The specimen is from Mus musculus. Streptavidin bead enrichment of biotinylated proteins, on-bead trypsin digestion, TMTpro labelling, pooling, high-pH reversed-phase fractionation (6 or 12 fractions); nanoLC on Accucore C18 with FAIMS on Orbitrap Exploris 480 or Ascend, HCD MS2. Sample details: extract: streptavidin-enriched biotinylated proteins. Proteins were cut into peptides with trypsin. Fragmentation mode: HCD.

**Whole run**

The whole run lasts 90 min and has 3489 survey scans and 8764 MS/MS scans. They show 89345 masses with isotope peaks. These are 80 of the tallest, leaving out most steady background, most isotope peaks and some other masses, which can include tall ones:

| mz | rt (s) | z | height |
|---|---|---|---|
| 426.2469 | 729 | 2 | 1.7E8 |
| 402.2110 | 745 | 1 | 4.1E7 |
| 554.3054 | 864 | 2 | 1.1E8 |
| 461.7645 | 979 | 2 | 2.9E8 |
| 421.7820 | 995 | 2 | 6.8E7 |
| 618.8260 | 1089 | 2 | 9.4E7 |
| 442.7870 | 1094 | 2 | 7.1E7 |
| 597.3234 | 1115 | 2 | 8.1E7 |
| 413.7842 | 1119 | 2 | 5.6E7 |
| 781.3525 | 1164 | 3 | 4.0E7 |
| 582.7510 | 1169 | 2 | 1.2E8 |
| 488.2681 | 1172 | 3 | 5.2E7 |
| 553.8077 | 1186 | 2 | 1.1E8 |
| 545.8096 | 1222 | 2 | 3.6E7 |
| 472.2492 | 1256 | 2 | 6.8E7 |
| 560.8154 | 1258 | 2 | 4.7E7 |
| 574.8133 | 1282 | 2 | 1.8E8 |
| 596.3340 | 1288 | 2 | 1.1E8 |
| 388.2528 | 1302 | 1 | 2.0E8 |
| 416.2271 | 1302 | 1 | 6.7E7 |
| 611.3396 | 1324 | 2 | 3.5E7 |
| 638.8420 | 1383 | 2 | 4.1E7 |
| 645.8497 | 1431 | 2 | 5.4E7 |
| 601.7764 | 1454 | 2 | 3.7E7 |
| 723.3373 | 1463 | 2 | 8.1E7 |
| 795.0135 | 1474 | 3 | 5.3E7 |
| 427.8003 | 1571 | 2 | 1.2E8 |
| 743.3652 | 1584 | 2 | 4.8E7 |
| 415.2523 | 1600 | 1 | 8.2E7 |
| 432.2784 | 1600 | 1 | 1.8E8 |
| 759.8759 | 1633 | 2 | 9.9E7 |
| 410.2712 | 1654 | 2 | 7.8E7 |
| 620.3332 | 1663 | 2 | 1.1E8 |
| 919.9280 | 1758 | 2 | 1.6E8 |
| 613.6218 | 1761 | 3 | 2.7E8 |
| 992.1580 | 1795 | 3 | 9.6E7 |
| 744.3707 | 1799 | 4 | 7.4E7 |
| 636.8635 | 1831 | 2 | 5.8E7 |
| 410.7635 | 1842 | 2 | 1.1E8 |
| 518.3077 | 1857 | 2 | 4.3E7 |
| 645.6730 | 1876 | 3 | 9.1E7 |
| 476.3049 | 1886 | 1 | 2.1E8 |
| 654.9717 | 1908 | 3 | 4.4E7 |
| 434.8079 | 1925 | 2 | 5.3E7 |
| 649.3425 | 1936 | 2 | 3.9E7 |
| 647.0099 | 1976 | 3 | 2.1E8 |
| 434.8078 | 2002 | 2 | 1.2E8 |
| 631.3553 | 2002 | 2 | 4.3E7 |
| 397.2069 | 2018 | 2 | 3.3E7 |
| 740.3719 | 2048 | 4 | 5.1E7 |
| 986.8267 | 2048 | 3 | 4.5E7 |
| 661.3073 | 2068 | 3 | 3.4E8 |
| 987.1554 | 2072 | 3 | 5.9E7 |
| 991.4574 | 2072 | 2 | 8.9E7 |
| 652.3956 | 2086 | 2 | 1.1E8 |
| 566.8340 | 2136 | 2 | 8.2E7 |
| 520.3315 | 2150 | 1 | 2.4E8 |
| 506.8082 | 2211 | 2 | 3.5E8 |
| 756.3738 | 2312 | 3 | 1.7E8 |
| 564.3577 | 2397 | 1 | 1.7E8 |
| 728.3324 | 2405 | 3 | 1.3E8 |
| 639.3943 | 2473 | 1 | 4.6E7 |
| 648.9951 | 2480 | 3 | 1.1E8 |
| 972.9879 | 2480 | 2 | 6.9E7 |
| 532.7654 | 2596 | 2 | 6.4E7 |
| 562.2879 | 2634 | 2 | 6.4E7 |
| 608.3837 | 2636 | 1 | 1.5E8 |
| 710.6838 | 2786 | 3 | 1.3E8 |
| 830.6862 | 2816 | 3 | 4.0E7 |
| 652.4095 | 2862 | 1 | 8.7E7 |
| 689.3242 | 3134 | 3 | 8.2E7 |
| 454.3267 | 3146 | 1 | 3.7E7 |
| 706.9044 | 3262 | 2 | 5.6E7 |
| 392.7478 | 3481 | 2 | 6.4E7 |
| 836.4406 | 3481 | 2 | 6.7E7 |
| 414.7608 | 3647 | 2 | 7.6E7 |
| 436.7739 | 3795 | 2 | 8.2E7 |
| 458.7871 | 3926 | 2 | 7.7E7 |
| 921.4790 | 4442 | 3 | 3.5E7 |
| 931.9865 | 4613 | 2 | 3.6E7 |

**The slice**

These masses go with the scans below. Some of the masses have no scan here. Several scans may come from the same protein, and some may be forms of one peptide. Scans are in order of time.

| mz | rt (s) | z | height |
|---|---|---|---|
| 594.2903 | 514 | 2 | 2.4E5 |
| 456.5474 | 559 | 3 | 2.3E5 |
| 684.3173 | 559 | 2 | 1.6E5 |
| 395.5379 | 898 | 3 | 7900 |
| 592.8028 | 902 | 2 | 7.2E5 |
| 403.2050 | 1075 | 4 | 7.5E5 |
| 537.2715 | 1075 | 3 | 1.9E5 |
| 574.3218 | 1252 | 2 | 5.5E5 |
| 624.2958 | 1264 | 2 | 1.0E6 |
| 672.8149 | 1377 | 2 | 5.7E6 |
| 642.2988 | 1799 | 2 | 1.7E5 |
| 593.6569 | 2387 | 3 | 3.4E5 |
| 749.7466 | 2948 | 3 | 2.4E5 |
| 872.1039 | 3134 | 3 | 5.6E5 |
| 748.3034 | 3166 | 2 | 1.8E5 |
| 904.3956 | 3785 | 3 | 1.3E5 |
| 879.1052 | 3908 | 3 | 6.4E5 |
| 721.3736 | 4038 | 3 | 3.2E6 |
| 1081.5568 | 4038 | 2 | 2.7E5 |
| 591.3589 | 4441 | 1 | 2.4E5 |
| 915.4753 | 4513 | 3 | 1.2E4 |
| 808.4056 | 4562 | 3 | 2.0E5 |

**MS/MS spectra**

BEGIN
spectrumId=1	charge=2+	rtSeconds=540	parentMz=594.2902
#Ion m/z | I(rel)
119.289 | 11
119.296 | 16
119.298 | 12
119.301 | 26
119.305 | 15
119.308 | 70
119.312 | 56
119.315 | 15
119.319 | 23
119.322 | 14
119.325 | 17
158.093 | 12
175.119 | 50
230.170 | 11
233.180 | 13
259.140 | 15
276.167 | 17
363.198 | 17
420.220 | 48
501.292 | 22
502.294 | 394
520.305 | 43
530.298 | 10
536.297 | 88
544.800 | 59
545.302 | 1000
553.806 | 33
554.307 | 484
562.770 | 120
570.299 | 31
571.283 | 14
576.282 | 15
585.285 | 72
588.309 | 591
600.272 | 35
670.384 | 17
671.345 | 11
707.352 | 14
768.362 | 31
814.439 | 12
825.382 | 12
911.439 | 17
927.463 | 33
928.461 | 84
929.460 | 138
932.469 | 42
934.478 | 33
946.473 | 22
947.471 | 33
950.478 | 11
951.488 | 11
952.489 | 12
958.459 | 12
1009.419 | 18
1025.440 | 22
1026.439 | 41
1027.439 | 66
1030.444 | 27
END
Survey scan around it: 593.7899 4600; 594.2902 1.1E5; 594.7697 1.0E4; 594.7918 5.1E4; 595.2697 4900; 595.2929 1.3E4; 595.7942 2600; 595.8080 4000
Suggested sequence: (tmtpro)-GGT(ph)PAGSTR (confidence 99%)
Ion assignments: [(175.119, "y1"), (276.167, "y2"), (363.198, "y3"), (420.220, "y4"), (588.309, "y6"), (600.272, "b3"), (768.362, "b5"), (825.382, "b6"), (158.093, "y1-NH3"), (259.140, "y2-NH3"), (570.299, "y6-H2O"), (571.283, "y6-NH3"), (671.345, "y7-H3PO4"), (502.294, "b3-H3PO4"), (670.384, "b5-H3PO4"), (814.439, "b7-H3PO4"), (545.302, "precursor-H3PO4++"), (585.285, "precursor-H2O++")]

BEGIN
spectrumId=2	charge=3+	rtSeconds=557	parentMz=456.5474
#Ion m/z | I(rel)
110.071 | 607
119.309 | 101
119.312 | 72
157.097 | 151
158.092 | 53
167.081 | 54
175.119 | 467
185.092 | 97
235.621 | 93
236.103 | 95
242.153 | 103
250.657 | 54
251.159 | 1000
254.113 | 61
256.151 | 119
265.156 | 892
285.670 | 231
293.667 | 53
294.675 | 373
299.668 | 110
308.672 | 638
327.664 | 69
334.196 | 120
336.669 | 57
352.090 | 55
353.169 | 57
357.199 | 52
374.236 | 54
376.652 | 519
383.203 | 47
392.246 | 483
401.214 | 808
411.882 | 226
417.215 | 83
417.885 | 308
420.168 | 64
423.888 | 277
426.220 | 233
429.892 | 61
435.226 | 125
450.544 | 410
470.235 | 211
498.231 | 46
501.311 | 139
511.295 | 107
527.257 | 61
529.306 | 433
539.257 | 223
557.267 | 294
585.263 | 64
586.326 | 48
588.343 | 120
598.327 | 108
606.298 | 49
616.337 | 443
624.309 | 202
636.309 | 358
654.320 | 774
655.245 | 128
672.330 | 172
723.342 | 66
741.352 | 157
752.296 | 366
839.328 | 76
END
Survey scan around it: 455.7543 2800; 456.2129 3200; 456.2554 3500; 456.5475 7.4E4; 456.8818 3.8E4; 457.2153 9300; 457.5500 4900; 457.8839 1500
Suggested sequence: (tmtpro)-SHSPSS(ph)PER (confidence 98%)
Ion assignments: [(175.119, "y1"), (401.214, "y3"), (655.245, "y5"), (752.296, "y6"), (376.652, "y6++"), (839.328, "y7"), (420.168, "y7++"), (392.246, "b1"), (529.306, "b2"), (265.156, "b2++"), (616.337, "b3"), (308.672, "b3++"), (357.199, "b4++"), (158.092, "y1-NH3"), (383.203, "y3-H2O"), (470.235, "y4-H3PO4"), (235.621, "y4-H3PO4++"), (557.267, "y5-H3PO4"), (654.320, "y6-H3PO4"), (327.664, "y6-H3PO4++"), (741.352, "y7-H3PO4"), (511.295, "b2-H2O"), (256.151, "b2-H2O++"), (598.327, "b3-H2O"), (299.668, "b3-H2O++"), (435.226, "b6-H3PO4++"), (501.311, "a2"), (588.343, "a3"), (423.888, "precursor-H3PO4+++"), (450.544, "precursor-H2O+++"), (157.097, "int. SP-CO"), (167.081, "int. SP-H2O"), (185.092, "int. SP"), (352.090, "int. PSS(ph)"), (110.071, "imm. H")]

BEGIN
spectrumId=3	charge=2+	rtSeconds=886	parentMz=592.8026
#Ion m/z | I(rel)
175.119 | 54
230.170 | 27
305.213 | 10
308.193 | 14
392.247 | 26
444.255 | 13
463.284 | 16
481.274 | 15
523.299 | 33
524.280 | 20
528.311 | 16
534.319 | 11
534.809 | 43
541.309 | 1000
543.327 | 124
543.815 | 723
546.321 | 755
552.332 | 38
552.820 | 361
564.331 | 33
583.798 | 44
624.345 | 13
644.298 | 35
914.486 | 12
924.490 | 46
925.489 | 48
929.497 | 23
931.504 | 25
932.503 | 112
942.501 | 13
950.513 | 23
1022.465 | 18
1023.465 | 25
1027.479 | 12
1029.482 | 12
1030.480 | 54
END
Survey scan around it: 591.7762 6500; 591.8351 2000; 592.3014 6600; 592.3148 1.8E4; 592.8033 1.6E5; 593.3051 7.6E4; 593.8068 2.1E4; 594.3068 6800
Suggested sequence: (tmtpro)-SAT(ph)PPATR (confidence 99%)
Ion assignments: [(175.119, "y1"), (444.255, "y4"), (541.309, "y5"), (392.247, "b1"), (463.284, "b2"), (644.298, "b3"), (523.299, "y5-H2O"), (524.280, "y5-NH3"), (624.345, "y6-H3PO4"), (546.321, "b3-H3PO4"), (543.815, "precursor-H3PO4++"), (583.798, "precursor-H2O++"), (305.213, "cleaved tag")]

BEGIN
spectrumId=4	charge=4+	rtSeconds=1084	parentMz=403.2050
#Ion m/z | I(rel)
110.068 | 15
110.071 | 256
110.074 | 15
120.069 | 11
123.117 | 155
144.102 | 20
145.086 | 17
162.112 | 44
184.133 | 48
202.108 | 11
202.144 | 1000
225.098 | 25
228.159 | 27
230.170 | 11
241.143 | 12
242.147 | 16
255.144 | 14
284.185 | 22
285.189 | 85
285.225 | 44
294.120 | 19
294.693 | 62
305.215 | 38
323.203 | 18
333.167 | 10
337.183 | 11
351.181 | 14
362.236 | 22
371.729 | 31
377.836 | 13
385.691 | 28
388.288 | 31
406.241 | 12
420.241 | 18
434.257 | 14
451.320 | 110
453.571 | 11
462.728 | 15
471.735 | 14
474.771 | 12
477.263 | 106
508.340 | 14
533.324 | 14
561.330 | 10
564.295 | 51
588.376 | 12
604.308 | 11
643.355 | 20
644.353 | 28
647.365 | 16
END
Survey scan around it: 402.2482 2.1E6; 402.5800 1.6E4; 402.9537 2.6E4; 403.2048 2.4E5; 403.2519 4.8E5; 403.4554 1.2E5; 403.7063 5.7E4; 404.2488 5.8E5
Suggested sequence: (tmtpro)-GDSHS(ph)PGHK(tmtpro) (confidence 99%)
Ion assignments: [(451.320, "y1"), (588.376, "y2"), (294.693, "y2++"), (323.203, "y3++"), (371.729, "y4++"), (362.236, "b1"), (477.263, "b2"), (564.295, "b3"), (351.181, "b4++"), (406.241, "y5-H3PO4++"), (474.771, "y6-H3PO4++"), (385.691, "b5-H3PO4++"), (462.728, "b7-H3PO4++"), (110.071, "imm. H"), (305.215, "cleaved tag")]

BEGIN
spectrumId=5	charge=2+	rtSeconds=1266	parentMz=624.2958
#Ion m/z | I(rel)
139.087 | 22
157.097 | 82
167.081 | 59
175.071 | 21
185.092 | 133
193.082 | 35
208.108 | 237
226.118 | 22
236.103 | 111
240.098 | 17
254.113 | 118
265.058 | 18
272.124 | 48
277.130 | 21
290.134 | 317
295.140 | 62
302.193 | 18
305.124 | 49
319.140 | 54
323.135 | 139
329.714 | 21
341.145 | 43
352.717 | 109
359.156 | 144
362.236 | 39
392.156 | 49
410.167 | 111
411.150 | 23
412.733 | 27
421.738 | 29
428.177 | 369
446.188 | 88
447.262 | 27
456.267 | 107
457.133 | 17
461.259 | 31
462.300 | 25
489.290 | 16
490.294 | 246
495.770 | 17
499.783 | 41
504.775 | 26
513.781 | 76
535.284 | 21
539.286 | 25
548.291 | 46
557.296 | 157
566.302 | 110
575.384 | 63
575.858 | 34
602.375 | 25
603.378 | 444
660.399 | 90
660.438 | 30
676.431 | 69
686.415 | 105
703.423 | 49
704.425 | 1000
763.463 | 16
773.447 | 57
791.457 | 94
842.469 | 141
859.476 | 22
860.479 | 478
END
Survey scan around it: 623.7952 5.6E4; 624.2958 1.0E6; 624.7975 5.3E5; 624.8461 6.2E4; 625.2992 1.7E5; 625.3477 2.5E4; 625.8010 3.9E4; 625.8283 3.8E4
Suggested sequence: (tmtpro)-GQLTSS(ph)PSS (confidence 99%)
Ion assignments: [(193.082, "y2"), (290.134, "y3"), (457.133, "y4"), (362.236, "b1"), (490.294, "b2"), (603.378, "b3"), (704.425, "b4"), (791.457, "b5"), (175.071, "y2-H2O"), (272.124, "y3-H2O"), (359.156, "y4-H3PO4"), (446.188, "y5-H3PO4"), (686.415, "b4-H2O"), (773.447, "b5-H2O"), (860.479, "b6-H3PO4"), (462.300, "a2"), (575.384, "a3"), (676.431, "a4"), (763.463, "a5"), (157.097, "int. PS-CO"), (167.081, "int. PS-H2O"), (185.092, "int. PS"), (265.058, "int. S(ph)P")]

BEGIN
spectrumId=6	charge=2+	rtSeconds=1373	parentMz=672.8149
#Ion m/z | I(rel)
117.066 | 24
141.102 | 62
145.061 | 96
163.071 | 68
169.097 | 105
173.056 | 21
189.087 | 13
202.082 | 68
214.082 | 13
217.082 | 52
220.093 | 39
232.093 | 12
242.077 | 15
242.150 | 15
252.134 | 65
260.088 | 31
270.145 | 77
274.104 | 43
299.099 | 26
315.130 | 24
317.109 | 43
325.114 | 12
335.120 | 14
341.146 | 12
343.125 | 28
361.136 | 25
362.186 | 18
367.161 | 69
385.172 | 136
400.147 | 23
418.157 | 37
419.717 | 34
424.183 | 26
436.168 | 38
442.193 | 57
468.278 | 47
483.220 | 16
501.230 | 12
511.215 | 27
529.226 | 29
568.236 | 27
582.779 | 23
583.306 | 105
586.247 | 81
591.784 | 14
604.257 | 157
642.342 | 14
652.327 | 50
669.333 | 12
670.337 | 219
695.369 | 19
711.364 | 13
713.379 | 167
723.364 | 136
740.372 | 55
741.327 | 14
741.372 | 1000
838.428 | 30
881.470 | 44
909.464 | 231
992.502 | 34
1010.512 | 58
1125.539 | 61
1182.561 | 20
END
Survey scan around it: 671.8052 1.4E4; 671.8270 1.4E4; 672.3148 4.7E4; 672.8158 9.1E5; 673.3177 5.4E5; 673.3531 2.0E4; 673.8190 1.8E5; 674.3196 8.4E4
Suggested sequence: (tmtpro)-YDSAPATDGSG (confidence 99%)
Ion assignments: [(163.071, "y2"), (220.093, "y3"), (335.120, "y4"), (436.168, "y5"), (604.257, "y7"), (468.278, "b1"), (583.306, "b2"), (670.337, "b3"), (741.372, "b4"), (838.428, "b5"), (909.464, "b6"), (1010.512, "b7"), (1125.539, "b8"), (1182.561, "b9"), (145.061, "y2-H2O"), (202.082, "y3-H2O"), (317.109, "y4-H2O"), (418.157, "y5-H2O"), (586.247, "y7-H2O"), (652.327, "b3-H2O"), (723.364, "b4-H2O"), (992.502, "b7-H2O"), (642.342, "a3"), (713.379, "a4"), (881.470, "a6"), (141.102, "int. AP-CO"), (169.097, "int. AP"), (173.056, "int. DG"), (189.087, "int. TD-CO"), (217.082, "int. TD"), (242.077, "int. DGS-H2O"), (252.134, "int. PAT-H2O"), (260.088, "int. DGS"), (270.145, "int. PAT"), (274.104, "int. DSA"), (361.136, "int. TDGS"), (385.172, "int. PATD"), (442.193, "int. PATDG"), (529.226, "int. PATDGS")]

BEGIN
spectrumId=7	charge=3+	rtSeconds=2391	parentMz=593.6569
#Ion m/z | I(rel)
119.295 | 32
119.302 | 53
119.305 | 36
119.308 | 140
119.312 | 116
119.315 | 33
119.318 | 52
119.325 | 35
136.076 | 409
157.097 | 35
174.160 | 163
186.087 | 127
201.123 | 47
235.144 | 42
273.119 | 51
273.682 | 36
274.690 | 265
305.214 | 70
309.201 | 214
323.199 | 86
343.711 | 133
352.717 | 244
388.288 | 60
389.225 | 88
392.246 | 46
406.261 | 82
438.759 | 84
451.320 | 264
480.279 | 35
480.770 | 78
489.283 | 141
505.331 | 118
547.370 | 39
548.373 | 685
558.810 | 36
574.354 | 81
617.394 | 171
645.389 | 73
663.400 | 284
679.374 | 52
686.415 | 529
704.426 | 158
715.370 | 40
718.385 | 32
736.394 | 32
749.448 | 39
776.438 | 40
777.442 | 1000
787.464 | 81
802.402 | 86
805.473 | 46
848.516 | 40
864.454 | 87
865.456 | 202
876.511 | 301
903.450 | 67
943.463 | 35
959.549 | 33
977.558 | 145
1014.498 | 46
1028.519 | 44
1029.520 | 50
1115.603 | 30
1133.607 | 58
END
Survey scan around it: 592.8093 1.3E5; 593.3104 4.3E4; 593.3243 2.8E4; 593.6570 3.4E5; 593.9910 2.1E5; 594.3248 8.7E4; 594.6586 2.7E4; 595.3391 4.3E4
Suggested sequence: (tmtpro)-SLSANVTSS(ph)PK(tmtpro) (confidence 99%)
Ion assignments: [(451.320, "y1"), (548.373, "y2"), (274.690, "y2++"), (715.370, "y3"), (802.402, "y4"), (903.450, "y5"), (392.246, "b1"), (505.331, "b2"), (663.400, "b4"), (777.442, "b5"), (876.511, "b6"), (977.558, "b7"), (617.394, "y3-H3PO4"), (309.201, "y3-H3PO4++"), (704.426, "y4-H3PO4"), (352.717, "y4-H3PO4++"), (805.473, "y5-H3PO4"), (574.354, "b3-H2O"), (645.389, "b4-H2O"), (959.549, "b7-H2O"), (1133.607, "b9-H3PO4"), (749.448, "a5"), (848.516, "a6"), (186.087, "int. AN"), (201.123, "int. LS"), (273.119, "int. SAN"), (305.214, "cleaved tag")]

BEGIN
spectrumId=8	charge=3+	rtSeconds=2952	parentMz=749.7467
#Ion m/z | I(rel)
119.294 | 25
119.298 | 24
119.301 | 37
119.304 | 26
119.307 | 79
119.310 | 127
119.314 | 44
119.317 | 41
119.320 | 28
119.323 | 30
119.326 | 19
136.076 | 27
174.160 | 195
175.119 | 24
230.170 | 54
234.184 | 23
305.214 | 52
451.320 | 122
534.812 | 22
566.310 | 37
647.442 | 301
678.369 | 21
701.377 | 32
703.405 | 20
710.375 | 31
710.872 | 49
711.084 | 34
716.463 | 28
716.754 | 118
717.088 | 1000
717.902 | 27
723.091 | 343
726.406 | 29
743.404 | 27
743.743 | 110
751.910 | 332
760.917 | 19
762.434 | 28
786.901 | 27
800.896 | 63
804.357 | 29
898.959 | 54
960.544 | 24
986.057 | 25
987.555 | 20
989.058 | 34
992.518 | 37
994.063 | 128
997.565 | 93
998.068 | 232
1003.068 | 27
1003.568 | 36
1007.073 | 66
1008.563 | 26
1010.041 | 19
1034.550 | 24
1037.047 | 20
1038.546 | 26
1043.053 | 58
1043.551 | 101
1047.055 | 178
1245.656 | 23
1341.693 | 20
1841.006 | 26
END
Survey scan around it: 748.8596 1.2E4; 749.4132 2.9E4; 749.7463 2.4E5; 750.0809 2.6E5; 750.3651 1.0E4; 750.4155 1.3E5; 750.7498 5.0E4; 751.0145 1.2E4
Suggested sequence: (tmtpro)-SSSPVTELTARS(ph)PVK(tmtpro) (confidence 60%)
Ion assignments: [(451.320, "y1"), (647.442, "y3"), (743.404, "y10++"), (566.310, "b3"), (762.434, "b5"), (992.518, "b7"), (800.896, "b12++"), (898.959, "b14++"), (716.463, "y4-H3PO4"), (751.910, "b12-H3PO4++"), (717.088, "precursor-H3PO4+++"), (743.743, "precursor-H2O+++"), (305.214, "cleaved tag")]

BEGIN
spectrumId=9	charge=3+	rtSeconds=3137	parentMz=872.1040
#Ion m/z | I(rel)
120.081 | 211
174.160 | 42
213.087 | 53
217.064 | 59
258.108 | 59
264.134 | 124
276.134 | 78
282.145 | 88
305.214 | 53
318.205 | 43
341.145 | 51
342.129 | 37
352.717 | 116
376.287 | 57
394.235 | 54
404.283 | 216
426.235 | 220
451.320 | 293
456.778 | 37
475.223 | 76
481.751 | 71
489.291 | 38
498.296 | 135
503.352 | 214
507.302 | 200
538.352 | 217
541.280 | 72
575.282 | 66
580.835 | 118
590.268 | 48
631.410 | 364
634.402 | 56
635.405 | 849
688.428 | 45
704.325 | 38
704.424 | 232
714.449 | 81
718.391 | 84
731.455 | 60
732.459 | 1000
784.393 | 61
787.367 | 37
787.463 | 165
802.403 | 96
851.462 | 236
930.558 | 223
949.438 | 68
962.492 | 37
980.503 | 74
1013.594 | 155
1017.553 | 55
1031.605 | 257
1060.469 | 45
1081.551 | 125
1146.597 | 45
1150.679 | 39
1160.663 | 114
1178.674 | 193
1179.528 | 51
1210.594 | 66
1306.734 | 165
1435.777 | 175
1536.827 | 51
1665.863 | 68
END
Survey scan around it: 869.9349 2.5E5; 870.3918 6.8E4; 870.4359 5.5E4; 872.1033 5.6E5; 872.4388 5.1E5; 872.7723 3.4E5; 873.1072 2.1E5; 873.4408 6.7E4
Suggested sequence: unknown

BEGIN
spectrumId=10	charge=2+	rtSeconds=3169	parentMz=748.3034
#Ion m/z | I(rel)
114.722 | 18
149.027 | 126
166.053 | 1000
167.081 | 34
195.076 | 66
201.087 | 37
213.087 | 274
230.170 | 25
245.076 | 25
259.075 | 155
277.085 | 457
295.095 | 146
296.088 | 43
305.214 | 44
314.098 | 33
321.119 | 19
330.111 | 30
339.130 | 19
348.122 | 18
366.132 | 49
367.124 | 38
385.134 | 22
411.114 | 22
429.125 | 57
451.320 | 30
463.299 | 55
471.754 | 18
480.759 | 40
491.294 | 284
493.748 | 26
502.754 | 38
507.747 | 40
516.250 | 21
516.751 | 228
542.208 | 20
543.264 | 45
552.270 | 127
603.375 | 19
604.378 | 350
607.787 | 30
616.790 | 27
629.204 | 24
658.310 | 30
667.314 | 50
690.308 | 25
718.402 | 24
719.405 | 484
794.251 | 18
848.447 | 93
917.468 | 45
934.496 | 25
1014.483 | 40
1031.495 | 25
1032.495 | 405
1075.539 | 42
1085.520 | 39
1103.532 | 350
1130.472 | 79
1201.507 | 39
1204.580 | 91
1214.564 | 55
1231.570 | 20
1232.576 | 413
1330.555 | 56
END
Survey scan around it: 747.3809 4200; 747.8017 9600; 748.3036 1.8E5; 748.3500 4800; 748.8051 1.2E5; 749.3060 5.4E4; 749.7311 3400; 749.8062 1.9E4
Suggested sequence: (tmtpro)-WLDES(ph)DAEM(ox) (confidence 99%)
Ion assignments: [(166.053, "y1"), (295.095, "y2"), (366.132, "y3"), (491.294, "b1"), (604.378, "b2"), (719.405, "b3"), (848.447, "b4"), (1130.472, "b6"), (1201.507, "b7"), (1330.555, "b8"), (277.085, "y2-H2O"), (348.122, "y3-H2O"), (794.251, "y7-H3PO4"), (917.468, "b5-H3PO4"), (1032.495, "b6-H3PO4"), (1103.532, "b7-H3PO4"), (1232.576, "b8-H3PO4"), (463.299, "a1"), (201.087, "int. AE"), (245.076, "int. DE"), (305.214, "cleaved tag")]

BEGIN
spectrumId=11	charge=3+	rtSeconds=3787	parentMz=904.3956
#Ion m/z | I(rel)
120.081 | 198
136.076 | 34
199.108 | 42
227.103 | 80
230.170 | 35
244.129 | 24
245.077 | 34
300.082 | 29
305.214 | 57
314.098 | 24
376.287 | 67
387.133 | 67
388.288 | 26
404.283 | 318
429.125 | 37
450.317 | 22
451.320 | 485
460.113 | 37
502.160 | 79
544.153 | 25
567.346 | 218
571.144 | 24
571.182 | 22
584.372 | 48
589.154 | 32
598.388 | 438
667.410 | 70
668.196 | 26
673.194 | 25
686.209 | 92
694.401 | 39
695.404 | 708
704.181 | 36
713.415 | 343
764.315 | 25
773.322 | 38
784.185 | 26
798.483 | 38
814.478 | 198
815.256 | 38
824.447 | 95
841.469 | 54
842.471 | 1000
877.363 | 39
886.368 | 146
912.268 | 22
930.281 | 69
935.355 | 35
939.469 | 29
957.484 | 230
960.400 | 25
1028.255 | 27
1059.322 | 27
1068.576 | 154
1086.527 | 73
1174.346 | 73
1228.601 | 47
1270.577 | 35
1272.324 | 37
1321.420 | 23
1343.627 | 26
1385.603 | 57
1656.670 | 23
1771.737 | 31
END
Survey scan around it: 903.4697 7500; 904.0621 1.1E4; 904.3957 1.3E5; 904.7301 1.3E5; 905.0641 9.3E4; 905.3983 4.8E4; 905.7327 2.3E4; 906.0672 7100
Suggested sequence: (tmtpro)-VYQFPEC(cam)DS(ph)DEDEDFK(tmtpro) (confidence 99%)
Ion assignments: [(451.320, "y1"), (598.388, "y2"), (713.415, "y3"), (957.484, "y5"), (1086.527, "y6"), (935.355, "y12++"), (404.283, "b1"), (567.346, "b2"), (695.404, "b3"), (842.471, "b4"), (1068.576, "b6"), (1228.601, "b7"), (1343.627, "b8"), (824.447, "y4-H2O"), (939.469, "y5-H2O"), (1270.577, "y8-H3PO4"), (1385.603, "y9-H3PO4"), (773.322, "y10-H3PO4++"), (886.368, "y12-H3PO4++"), (1771.737, "b12-H3PO4"), (376.287, "a1"), (667.410, "a3"), (814.478, "a4"), (199.108, "int. PE-CO"), (227.103, "int. PE"), (245.077, "int. DE"), (387.133, "int. PEC(cam)"), (502.160, "int. PEC(cam)D"), (784.185, "int. PEC(cam)DS(ph)D"), (120.081, "imm. F"), (136.076, "imm. Y"), (305.214, "cleaved tag")]

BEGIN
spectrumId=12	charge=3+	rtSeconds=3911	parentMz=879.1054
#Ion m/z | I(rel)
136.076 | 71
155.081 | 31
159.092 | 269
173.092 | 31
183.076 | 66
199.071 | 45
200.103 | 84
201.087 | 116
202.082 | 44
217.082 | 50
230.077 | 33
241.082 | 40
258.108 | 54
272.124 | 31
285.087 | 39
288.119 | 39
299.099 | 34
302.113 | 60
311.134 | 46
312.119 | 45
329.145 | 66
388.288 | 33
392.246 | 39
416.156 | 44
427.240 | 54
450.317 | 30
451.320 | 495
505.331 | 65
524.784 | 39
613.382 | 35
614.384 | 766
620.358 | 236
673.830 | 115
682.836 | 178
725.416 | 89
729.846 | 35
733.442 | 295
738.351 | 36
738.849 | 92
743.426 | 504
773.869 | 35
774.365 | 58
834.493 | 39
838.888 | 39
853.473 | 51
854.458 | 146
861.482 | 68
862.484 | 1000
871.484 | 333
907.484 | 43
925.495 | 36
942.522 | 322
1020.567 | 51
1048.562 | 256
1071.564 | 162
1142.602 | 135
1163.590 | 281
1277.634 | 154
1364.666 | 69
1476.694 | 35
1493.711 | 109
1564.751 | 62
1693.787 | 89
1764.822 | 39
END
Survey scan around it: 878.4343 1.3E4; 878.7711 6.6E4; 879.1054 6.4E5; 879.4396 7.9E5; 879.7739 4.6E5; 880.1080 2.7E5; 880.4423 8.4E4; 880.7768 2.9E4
Suggested sequence: (tmtpro)-SLDLEWDNSEAEAQEYK(tmtpro) (confidence 99%)
Ion assignments: [(451.320, "y1"), (614.384, "y2"), (743.426, "y3"), (871.484, "y4"), (942.522, "y5"), (1071.564, "y6"), (1142.602, "y7"), (392.246, "b1"), (505.331, "b2"), (620.358, "b3"), (733.442, "b4"), (862.484, "b5"), (1048.562, "b6"), (1163.590, "b7"), (1277.634, "b8"), (1364.666, "b9"), (1493.711, "b10"), (1564.751, "b11"), (1693.787, "b12"), (1764.822, "b13"), (725.416, "y3-H2O"), (853.473, "y4-H2O"), (854.458, "y4-NH3"), (427.240, "y4-H2O++"), (925.495, "y5-NH3"), (1476.694, "b10-NH3"), (834.493, "a5"), (1020.567, "a6"), (173.092, "int. EA-CO"), (183.076, "int. EA-H2O"), (199.071, "int. SE-H2O"), (200.103, "int. AQ"), (201.087, "int. EA"), (202.082, "int. NS"), (217.082, "int. SE"), (230.077, "int. DN"), (258.108, "int. QE"), (272.124, "int. AEA"), (288.119, "int. SEA"), (302.113, "int. WD"), (311.134, "int. EAQ-H2O"), (329.145, "int. EAQ"), (416.156, "int. WDN"), (136.076, "imm. Y"), (159.092, "imm. W")]

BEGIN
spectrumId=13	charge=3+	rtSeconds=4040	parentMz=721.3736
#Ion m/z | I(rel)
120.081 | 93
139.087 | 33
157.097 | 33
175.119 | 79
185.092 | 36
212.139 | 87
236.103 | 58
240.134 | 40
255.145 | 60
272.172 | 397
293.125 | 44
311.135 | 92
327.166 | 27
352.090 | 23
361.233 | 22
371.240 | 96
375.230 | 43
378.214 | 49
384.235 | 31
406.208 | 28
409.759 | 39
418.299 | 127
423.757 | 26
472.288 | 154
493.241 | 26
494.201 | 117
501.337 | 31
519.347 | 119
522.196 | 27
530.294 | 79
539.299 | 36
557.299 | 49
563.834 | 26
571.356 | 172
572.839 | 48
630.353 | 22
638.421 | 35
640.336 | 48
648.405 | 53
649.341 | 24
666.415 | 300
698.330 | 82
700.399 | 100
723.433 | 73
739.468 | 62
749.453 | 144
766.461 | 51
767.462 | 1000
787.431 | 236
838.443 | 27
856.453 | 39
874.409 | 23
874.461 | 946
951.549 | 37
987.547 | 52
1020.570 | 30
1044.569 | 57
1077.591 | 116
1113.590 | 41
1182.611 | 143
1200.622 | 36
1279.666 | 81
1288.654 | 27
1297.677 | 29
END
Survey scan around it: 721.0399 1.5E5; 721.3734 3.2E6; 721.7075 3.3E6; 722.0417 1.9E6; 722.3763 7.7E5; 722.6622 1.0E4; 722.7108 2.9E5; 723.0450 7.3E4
Suggested sequence: (tmtpro)-ITFTPSS(ph)GISSEVTVPR (confidence 98%)
Ion assignments: [(175.119, "y1"), (272.172, "y2"), (371.240, "y3"), (472.288, "y4"), (571.356, "y5"), (700.399, "y6"), (787.431, "y7"), (874.461, "y8"), (987.547, "y9"), (1044.569, "y10"), (698.330, "y13++"), (418.299, "b1"), (519.347, "b2"), (666.415, "b3"), (767.462, "b4"), (951.549, "b6"), (1288.654, "b9"), (255.145, "y2-NH3"), (856.453, "y8-H2O"), (1113.590, "y11-H3PO4"), (557.299, "y11-H3PO4++"), (1200.622, "y12-H3PO4"), (1297.677, "y13-H3PO4"), (649.341, "y13-H3PO4++"), (501.337, "b2-H2O"), (648.405, "b3-H2O"), (749.453, "b4-H2O"), (1020.570, "b7-H3PO4"), (1077.591, "b8-H3PO4"), (638.421, "a3"), (739.468, "a4"), (157.097, "int. PS-CO"), (185.092, "int. PS"), (352.090, "int. PSS(ph)"), (522.196, "int. PSS(ph)GI"), (120.081, "imm. F")]

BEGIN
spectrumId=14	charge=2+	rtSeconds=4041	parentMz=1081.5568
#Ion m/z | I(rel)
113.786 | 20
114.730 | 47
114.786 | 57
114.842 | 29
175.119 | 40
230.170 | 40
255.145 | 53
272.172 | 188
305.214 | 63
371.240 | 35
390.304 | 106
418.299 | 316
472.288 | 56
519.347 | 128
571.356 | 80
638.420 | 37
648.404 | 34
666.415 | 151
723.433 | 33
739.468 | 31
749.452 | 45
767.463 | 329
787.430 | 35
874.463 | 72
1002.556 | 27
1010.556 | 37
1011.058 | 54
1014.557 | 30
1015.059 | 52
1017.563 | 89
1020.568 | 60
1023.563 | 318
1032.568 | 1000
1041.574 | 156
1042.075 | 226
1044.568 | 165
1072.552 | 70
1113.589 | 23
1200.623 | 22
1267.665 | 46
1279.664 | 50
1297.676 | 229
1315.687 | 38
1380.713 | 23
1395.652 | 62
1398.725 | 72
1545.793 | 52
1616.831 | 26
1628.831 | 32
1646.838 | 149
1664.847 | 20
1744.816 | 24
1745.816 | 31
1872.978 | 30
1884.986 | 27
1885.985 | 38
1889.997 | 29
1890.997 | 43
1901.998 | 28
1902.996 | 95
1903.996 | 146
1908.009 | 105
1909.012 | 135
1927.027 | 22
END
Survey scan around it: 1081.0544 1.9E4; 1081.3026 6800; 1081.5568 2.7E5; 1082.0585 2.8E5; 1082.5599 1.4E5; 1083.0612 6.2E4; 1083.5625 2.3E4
The same neutral mass as scan 13, at another charge and at about the same time. Recurring here: that scan's y1, y2, y3, y4, y5, y7, y8 and y10.
Suggested sequence: (tmtpro)-ITFTPSS(ph)GISSEVTVPR (confidence 85%); or (tmtpro)-ITFTPS(ph)SGISSEVTVPR (confidence 10%)
These differ only in where the modification sits.
Ion assignments (first sequence): [(175.119, "y1"), (272.172, "y2"), (371.240, "y3"), (472.288, "y4"), (571.356, "y5"), (787.430, "y7"), (874.463, "y8"), (1044.568, "y10"), (1395.652, "y13"), (1744.816, "y16"), (418.299, "b1"), (519.347, "b2"), (666.415, "b3"), (767.463, "b4"), (255.145, "y2-NH3"), (1113.589, "y11-H3PO4"), (1200.623, "y12-H3PO4"), (1297.676, "y13-H3PO4"), (1398.725, "y14-H3PO4"), (1545.793, "y15-H3PO4"), (1646.838, "y16-H3PO4"), (648.404, "b3-H2O"), (749.452, "b4-H2O"), (1020.568, "b7-H3PO4"), (390.304, "a1"), (638.420, "a3"), (739.468, "a4"), (1032.568, "precursor-H3PO4++"), (1072.552, "precursor-H2O++"), (305.214, "cleaved tag"), (1745.816, "y16 13C")]

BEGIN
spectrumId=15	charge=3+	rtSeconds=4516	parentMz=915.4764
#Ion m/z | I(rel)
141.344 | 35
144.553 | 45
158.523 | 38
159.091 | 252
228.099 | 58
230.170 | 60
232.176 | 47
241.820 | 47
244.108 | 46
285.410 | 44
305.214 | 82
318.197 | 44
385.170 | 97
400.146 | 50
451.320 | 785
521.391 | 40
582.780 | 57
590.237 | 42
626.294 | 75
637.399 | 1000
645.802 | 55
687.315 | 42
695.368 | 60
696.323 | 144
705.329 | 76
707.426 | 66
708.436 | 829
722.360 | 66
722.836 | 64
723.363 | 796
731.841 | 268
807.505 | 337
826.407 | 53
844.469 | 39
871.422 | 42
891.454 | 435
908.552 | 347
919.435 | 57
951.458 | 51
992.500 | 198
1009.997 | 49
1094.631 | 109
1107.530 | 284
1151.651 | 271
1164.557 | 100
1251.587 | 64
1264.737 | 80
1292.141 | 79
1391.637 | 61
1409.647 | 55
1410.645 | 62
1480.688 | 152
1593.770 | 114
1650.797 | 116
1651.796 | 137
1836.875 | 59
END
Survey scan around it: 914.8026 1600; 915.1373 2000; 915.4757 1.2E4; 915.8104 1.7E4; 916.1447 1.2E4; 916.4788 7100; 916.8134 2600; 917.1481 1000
Suggested sequence: (tmtpro)-YDS(-h2o)APATDGSGTALGWTVAWK(tmtpro) (confidence 55%); or (tmtpro)-YD(-h2o)SAPATDGSGTALGWTVAWK(tmtpro) (confidence 35%)
These differ only in where the modification sits.
Ion assignments (first sequence): [(451.320, "y1"), (637.399, "y2"), (708.436, "y3"), (807.505, "y4"), (908.552, "y5"), (1094.631, "y6"), (1151.651, "y7"), (1264.737, "y8"), (723.363, "b4"), (891.454, "b6"), (992.500, "b7"), (1107.530, "b8"), (1164.557, "b9"), (1251.587, "b10"), (1409.647, "b12"), (1480.688, "b13"), (1593.770, "b14"), (1650.797, "b15"), (1836.875, "b16"), (1391.637, "b12-H2O"), (695.368, "a4"), (244.108, "int. GW"), (385.170, "int. PATD"), (159.091, "imm. W"), (305.214, "cleaved tag"), (1410.645, "b12 13C"), (1651.796, "b15 13C")]

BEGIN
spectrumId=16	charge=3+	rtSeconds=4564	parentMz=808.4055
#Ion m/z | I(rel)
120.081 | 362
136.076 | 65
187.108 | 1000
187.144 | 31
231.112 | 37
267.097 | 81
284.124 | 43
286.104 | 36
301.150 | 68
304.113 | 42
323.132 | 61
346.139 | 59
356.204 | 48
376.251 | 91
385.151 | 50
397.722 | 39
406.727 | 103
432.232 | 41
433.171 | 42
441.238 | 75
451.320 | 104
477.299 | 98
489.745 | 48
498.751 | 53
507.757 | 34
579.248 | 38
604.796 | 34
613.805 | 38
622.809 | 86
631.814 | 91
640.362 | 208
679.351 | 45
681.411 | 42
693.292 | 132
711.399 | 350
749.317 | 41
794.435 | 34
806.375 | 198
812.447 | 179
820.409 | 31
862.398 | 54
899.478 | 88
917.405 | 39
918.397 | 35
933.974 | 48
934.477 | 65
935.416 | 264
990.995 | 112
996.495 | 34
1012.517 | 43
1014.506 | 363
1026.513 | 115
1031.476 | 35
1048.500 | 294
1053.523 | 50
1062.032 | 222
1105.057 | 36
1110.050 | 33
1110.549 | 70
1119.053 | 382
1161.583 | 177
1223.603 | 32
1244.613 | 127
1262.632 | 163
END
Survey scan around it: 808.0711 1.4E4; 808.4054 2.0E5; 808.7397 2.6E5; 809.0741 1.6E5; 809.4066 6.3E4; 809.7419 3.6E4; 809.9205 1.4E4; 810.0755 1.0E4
Suggested sequence: none found

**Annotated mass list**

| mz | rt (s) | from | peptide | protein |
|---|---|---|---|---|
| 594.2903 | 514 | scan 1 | (tmtpro)-GGT(ph)PAGSTR | Dpysl3 |
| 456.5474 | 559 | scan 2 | (tmtpro)-SHSPSS(ph)PER | Srrm2 |
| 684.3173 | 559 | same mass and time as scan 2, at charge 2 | (tmtpro)-SHSPSS(ph)PER | Srrm2 |
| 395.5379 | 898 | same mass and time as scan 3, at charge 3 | (tmtpro)-SAT(ph)PPATR | Srrm2 |
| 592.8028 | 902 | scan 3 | (tmtpro)-SAT(ph)PPATR | Srrm2 |
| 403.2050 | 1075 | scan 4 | (tmtpro)-GDSHS(ph)PGHK(tmtpro) | Srrm2 |
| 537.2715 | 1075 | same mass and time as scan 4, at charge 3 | (tmtpro)-GDSHS(ph)PGHK(tmtpro) | Srrm2 |
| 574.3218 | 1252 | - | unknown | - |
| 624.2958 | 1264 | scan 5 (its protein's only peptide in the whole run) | (tmtpro)-GQLTSS(ph)PSS | Chkb (rests on one peptide) |
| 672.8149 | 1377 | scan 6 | (tmtpro)-YDSAPATDGSG | Streptavidin (P22629) of Streptomyces avidinii, a contaminant |
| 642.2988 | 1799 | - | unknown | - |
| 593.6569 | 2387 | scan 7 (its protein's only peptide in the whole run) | (tmtpro)-SLSANVTSS(ph)PK(tmtpro) | Usp32 (rests on one peptide) |
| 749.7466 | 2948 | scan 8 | (tmtpro)-SSSPVTELTARS(ph)PVK(tmtpro) (uncertain) | Srrm2, if the peptide is right |
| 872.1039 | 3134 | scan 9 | unknown | - |
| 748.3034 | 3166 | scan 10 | (tmtpro)-WLDES(ph)DAEM(ox) | Hacd3 |
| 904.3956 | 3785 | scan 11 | (tmtpro)-VYQFPEC(cam)DS(ph)DEDEDFK(tmtpro) | Septin5 |
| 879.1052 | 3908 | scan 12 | (tmtpro)-SLDLEWDNSEAEAQEYK(tmtpro) | Tnr |
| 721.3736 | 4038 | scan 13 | (tmtpro)-ITFTPSS(ph)GISSEVTVPR | Tnr |
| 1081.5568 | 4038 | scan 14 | (tmtpro)-ITFTPSS(ph)GISSEVTVPR (site uncertain) | Tnr |
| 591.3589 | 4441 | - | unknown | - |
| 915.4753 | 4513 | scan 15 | (tmtpro)-YDS(-h2o)APATDGSGTALGWTVAWK(tmtpro) (site uncertain) | Streptavidin (P22629) of Streptomyces avidinii, a contaminant |
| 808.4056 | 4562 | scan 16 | unknown | - |

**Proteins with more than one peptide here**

- Scans 2, 3 and 4: 3 peptides of Serine/arginine repetitive matrix protein 2 (Srrm2, Q8BTI8). These scans cover residues 1453-1461, 2042-2049 and 2677-2685 of its 2703 residues. Scan 8 may belong here too.
- Scans 6 and 15: 2 peptides of Streptavidin (P22629, Streptomyces avidinii), a common contaminant. These scans cover residues 84-104 of its 183 residues.
- Scans 12, 13 and 14: 2 peptides of Tenascin-R (Tnr, Q8BYI9). These scans cover residues 609-625 and 718-734 of its 1358 residues.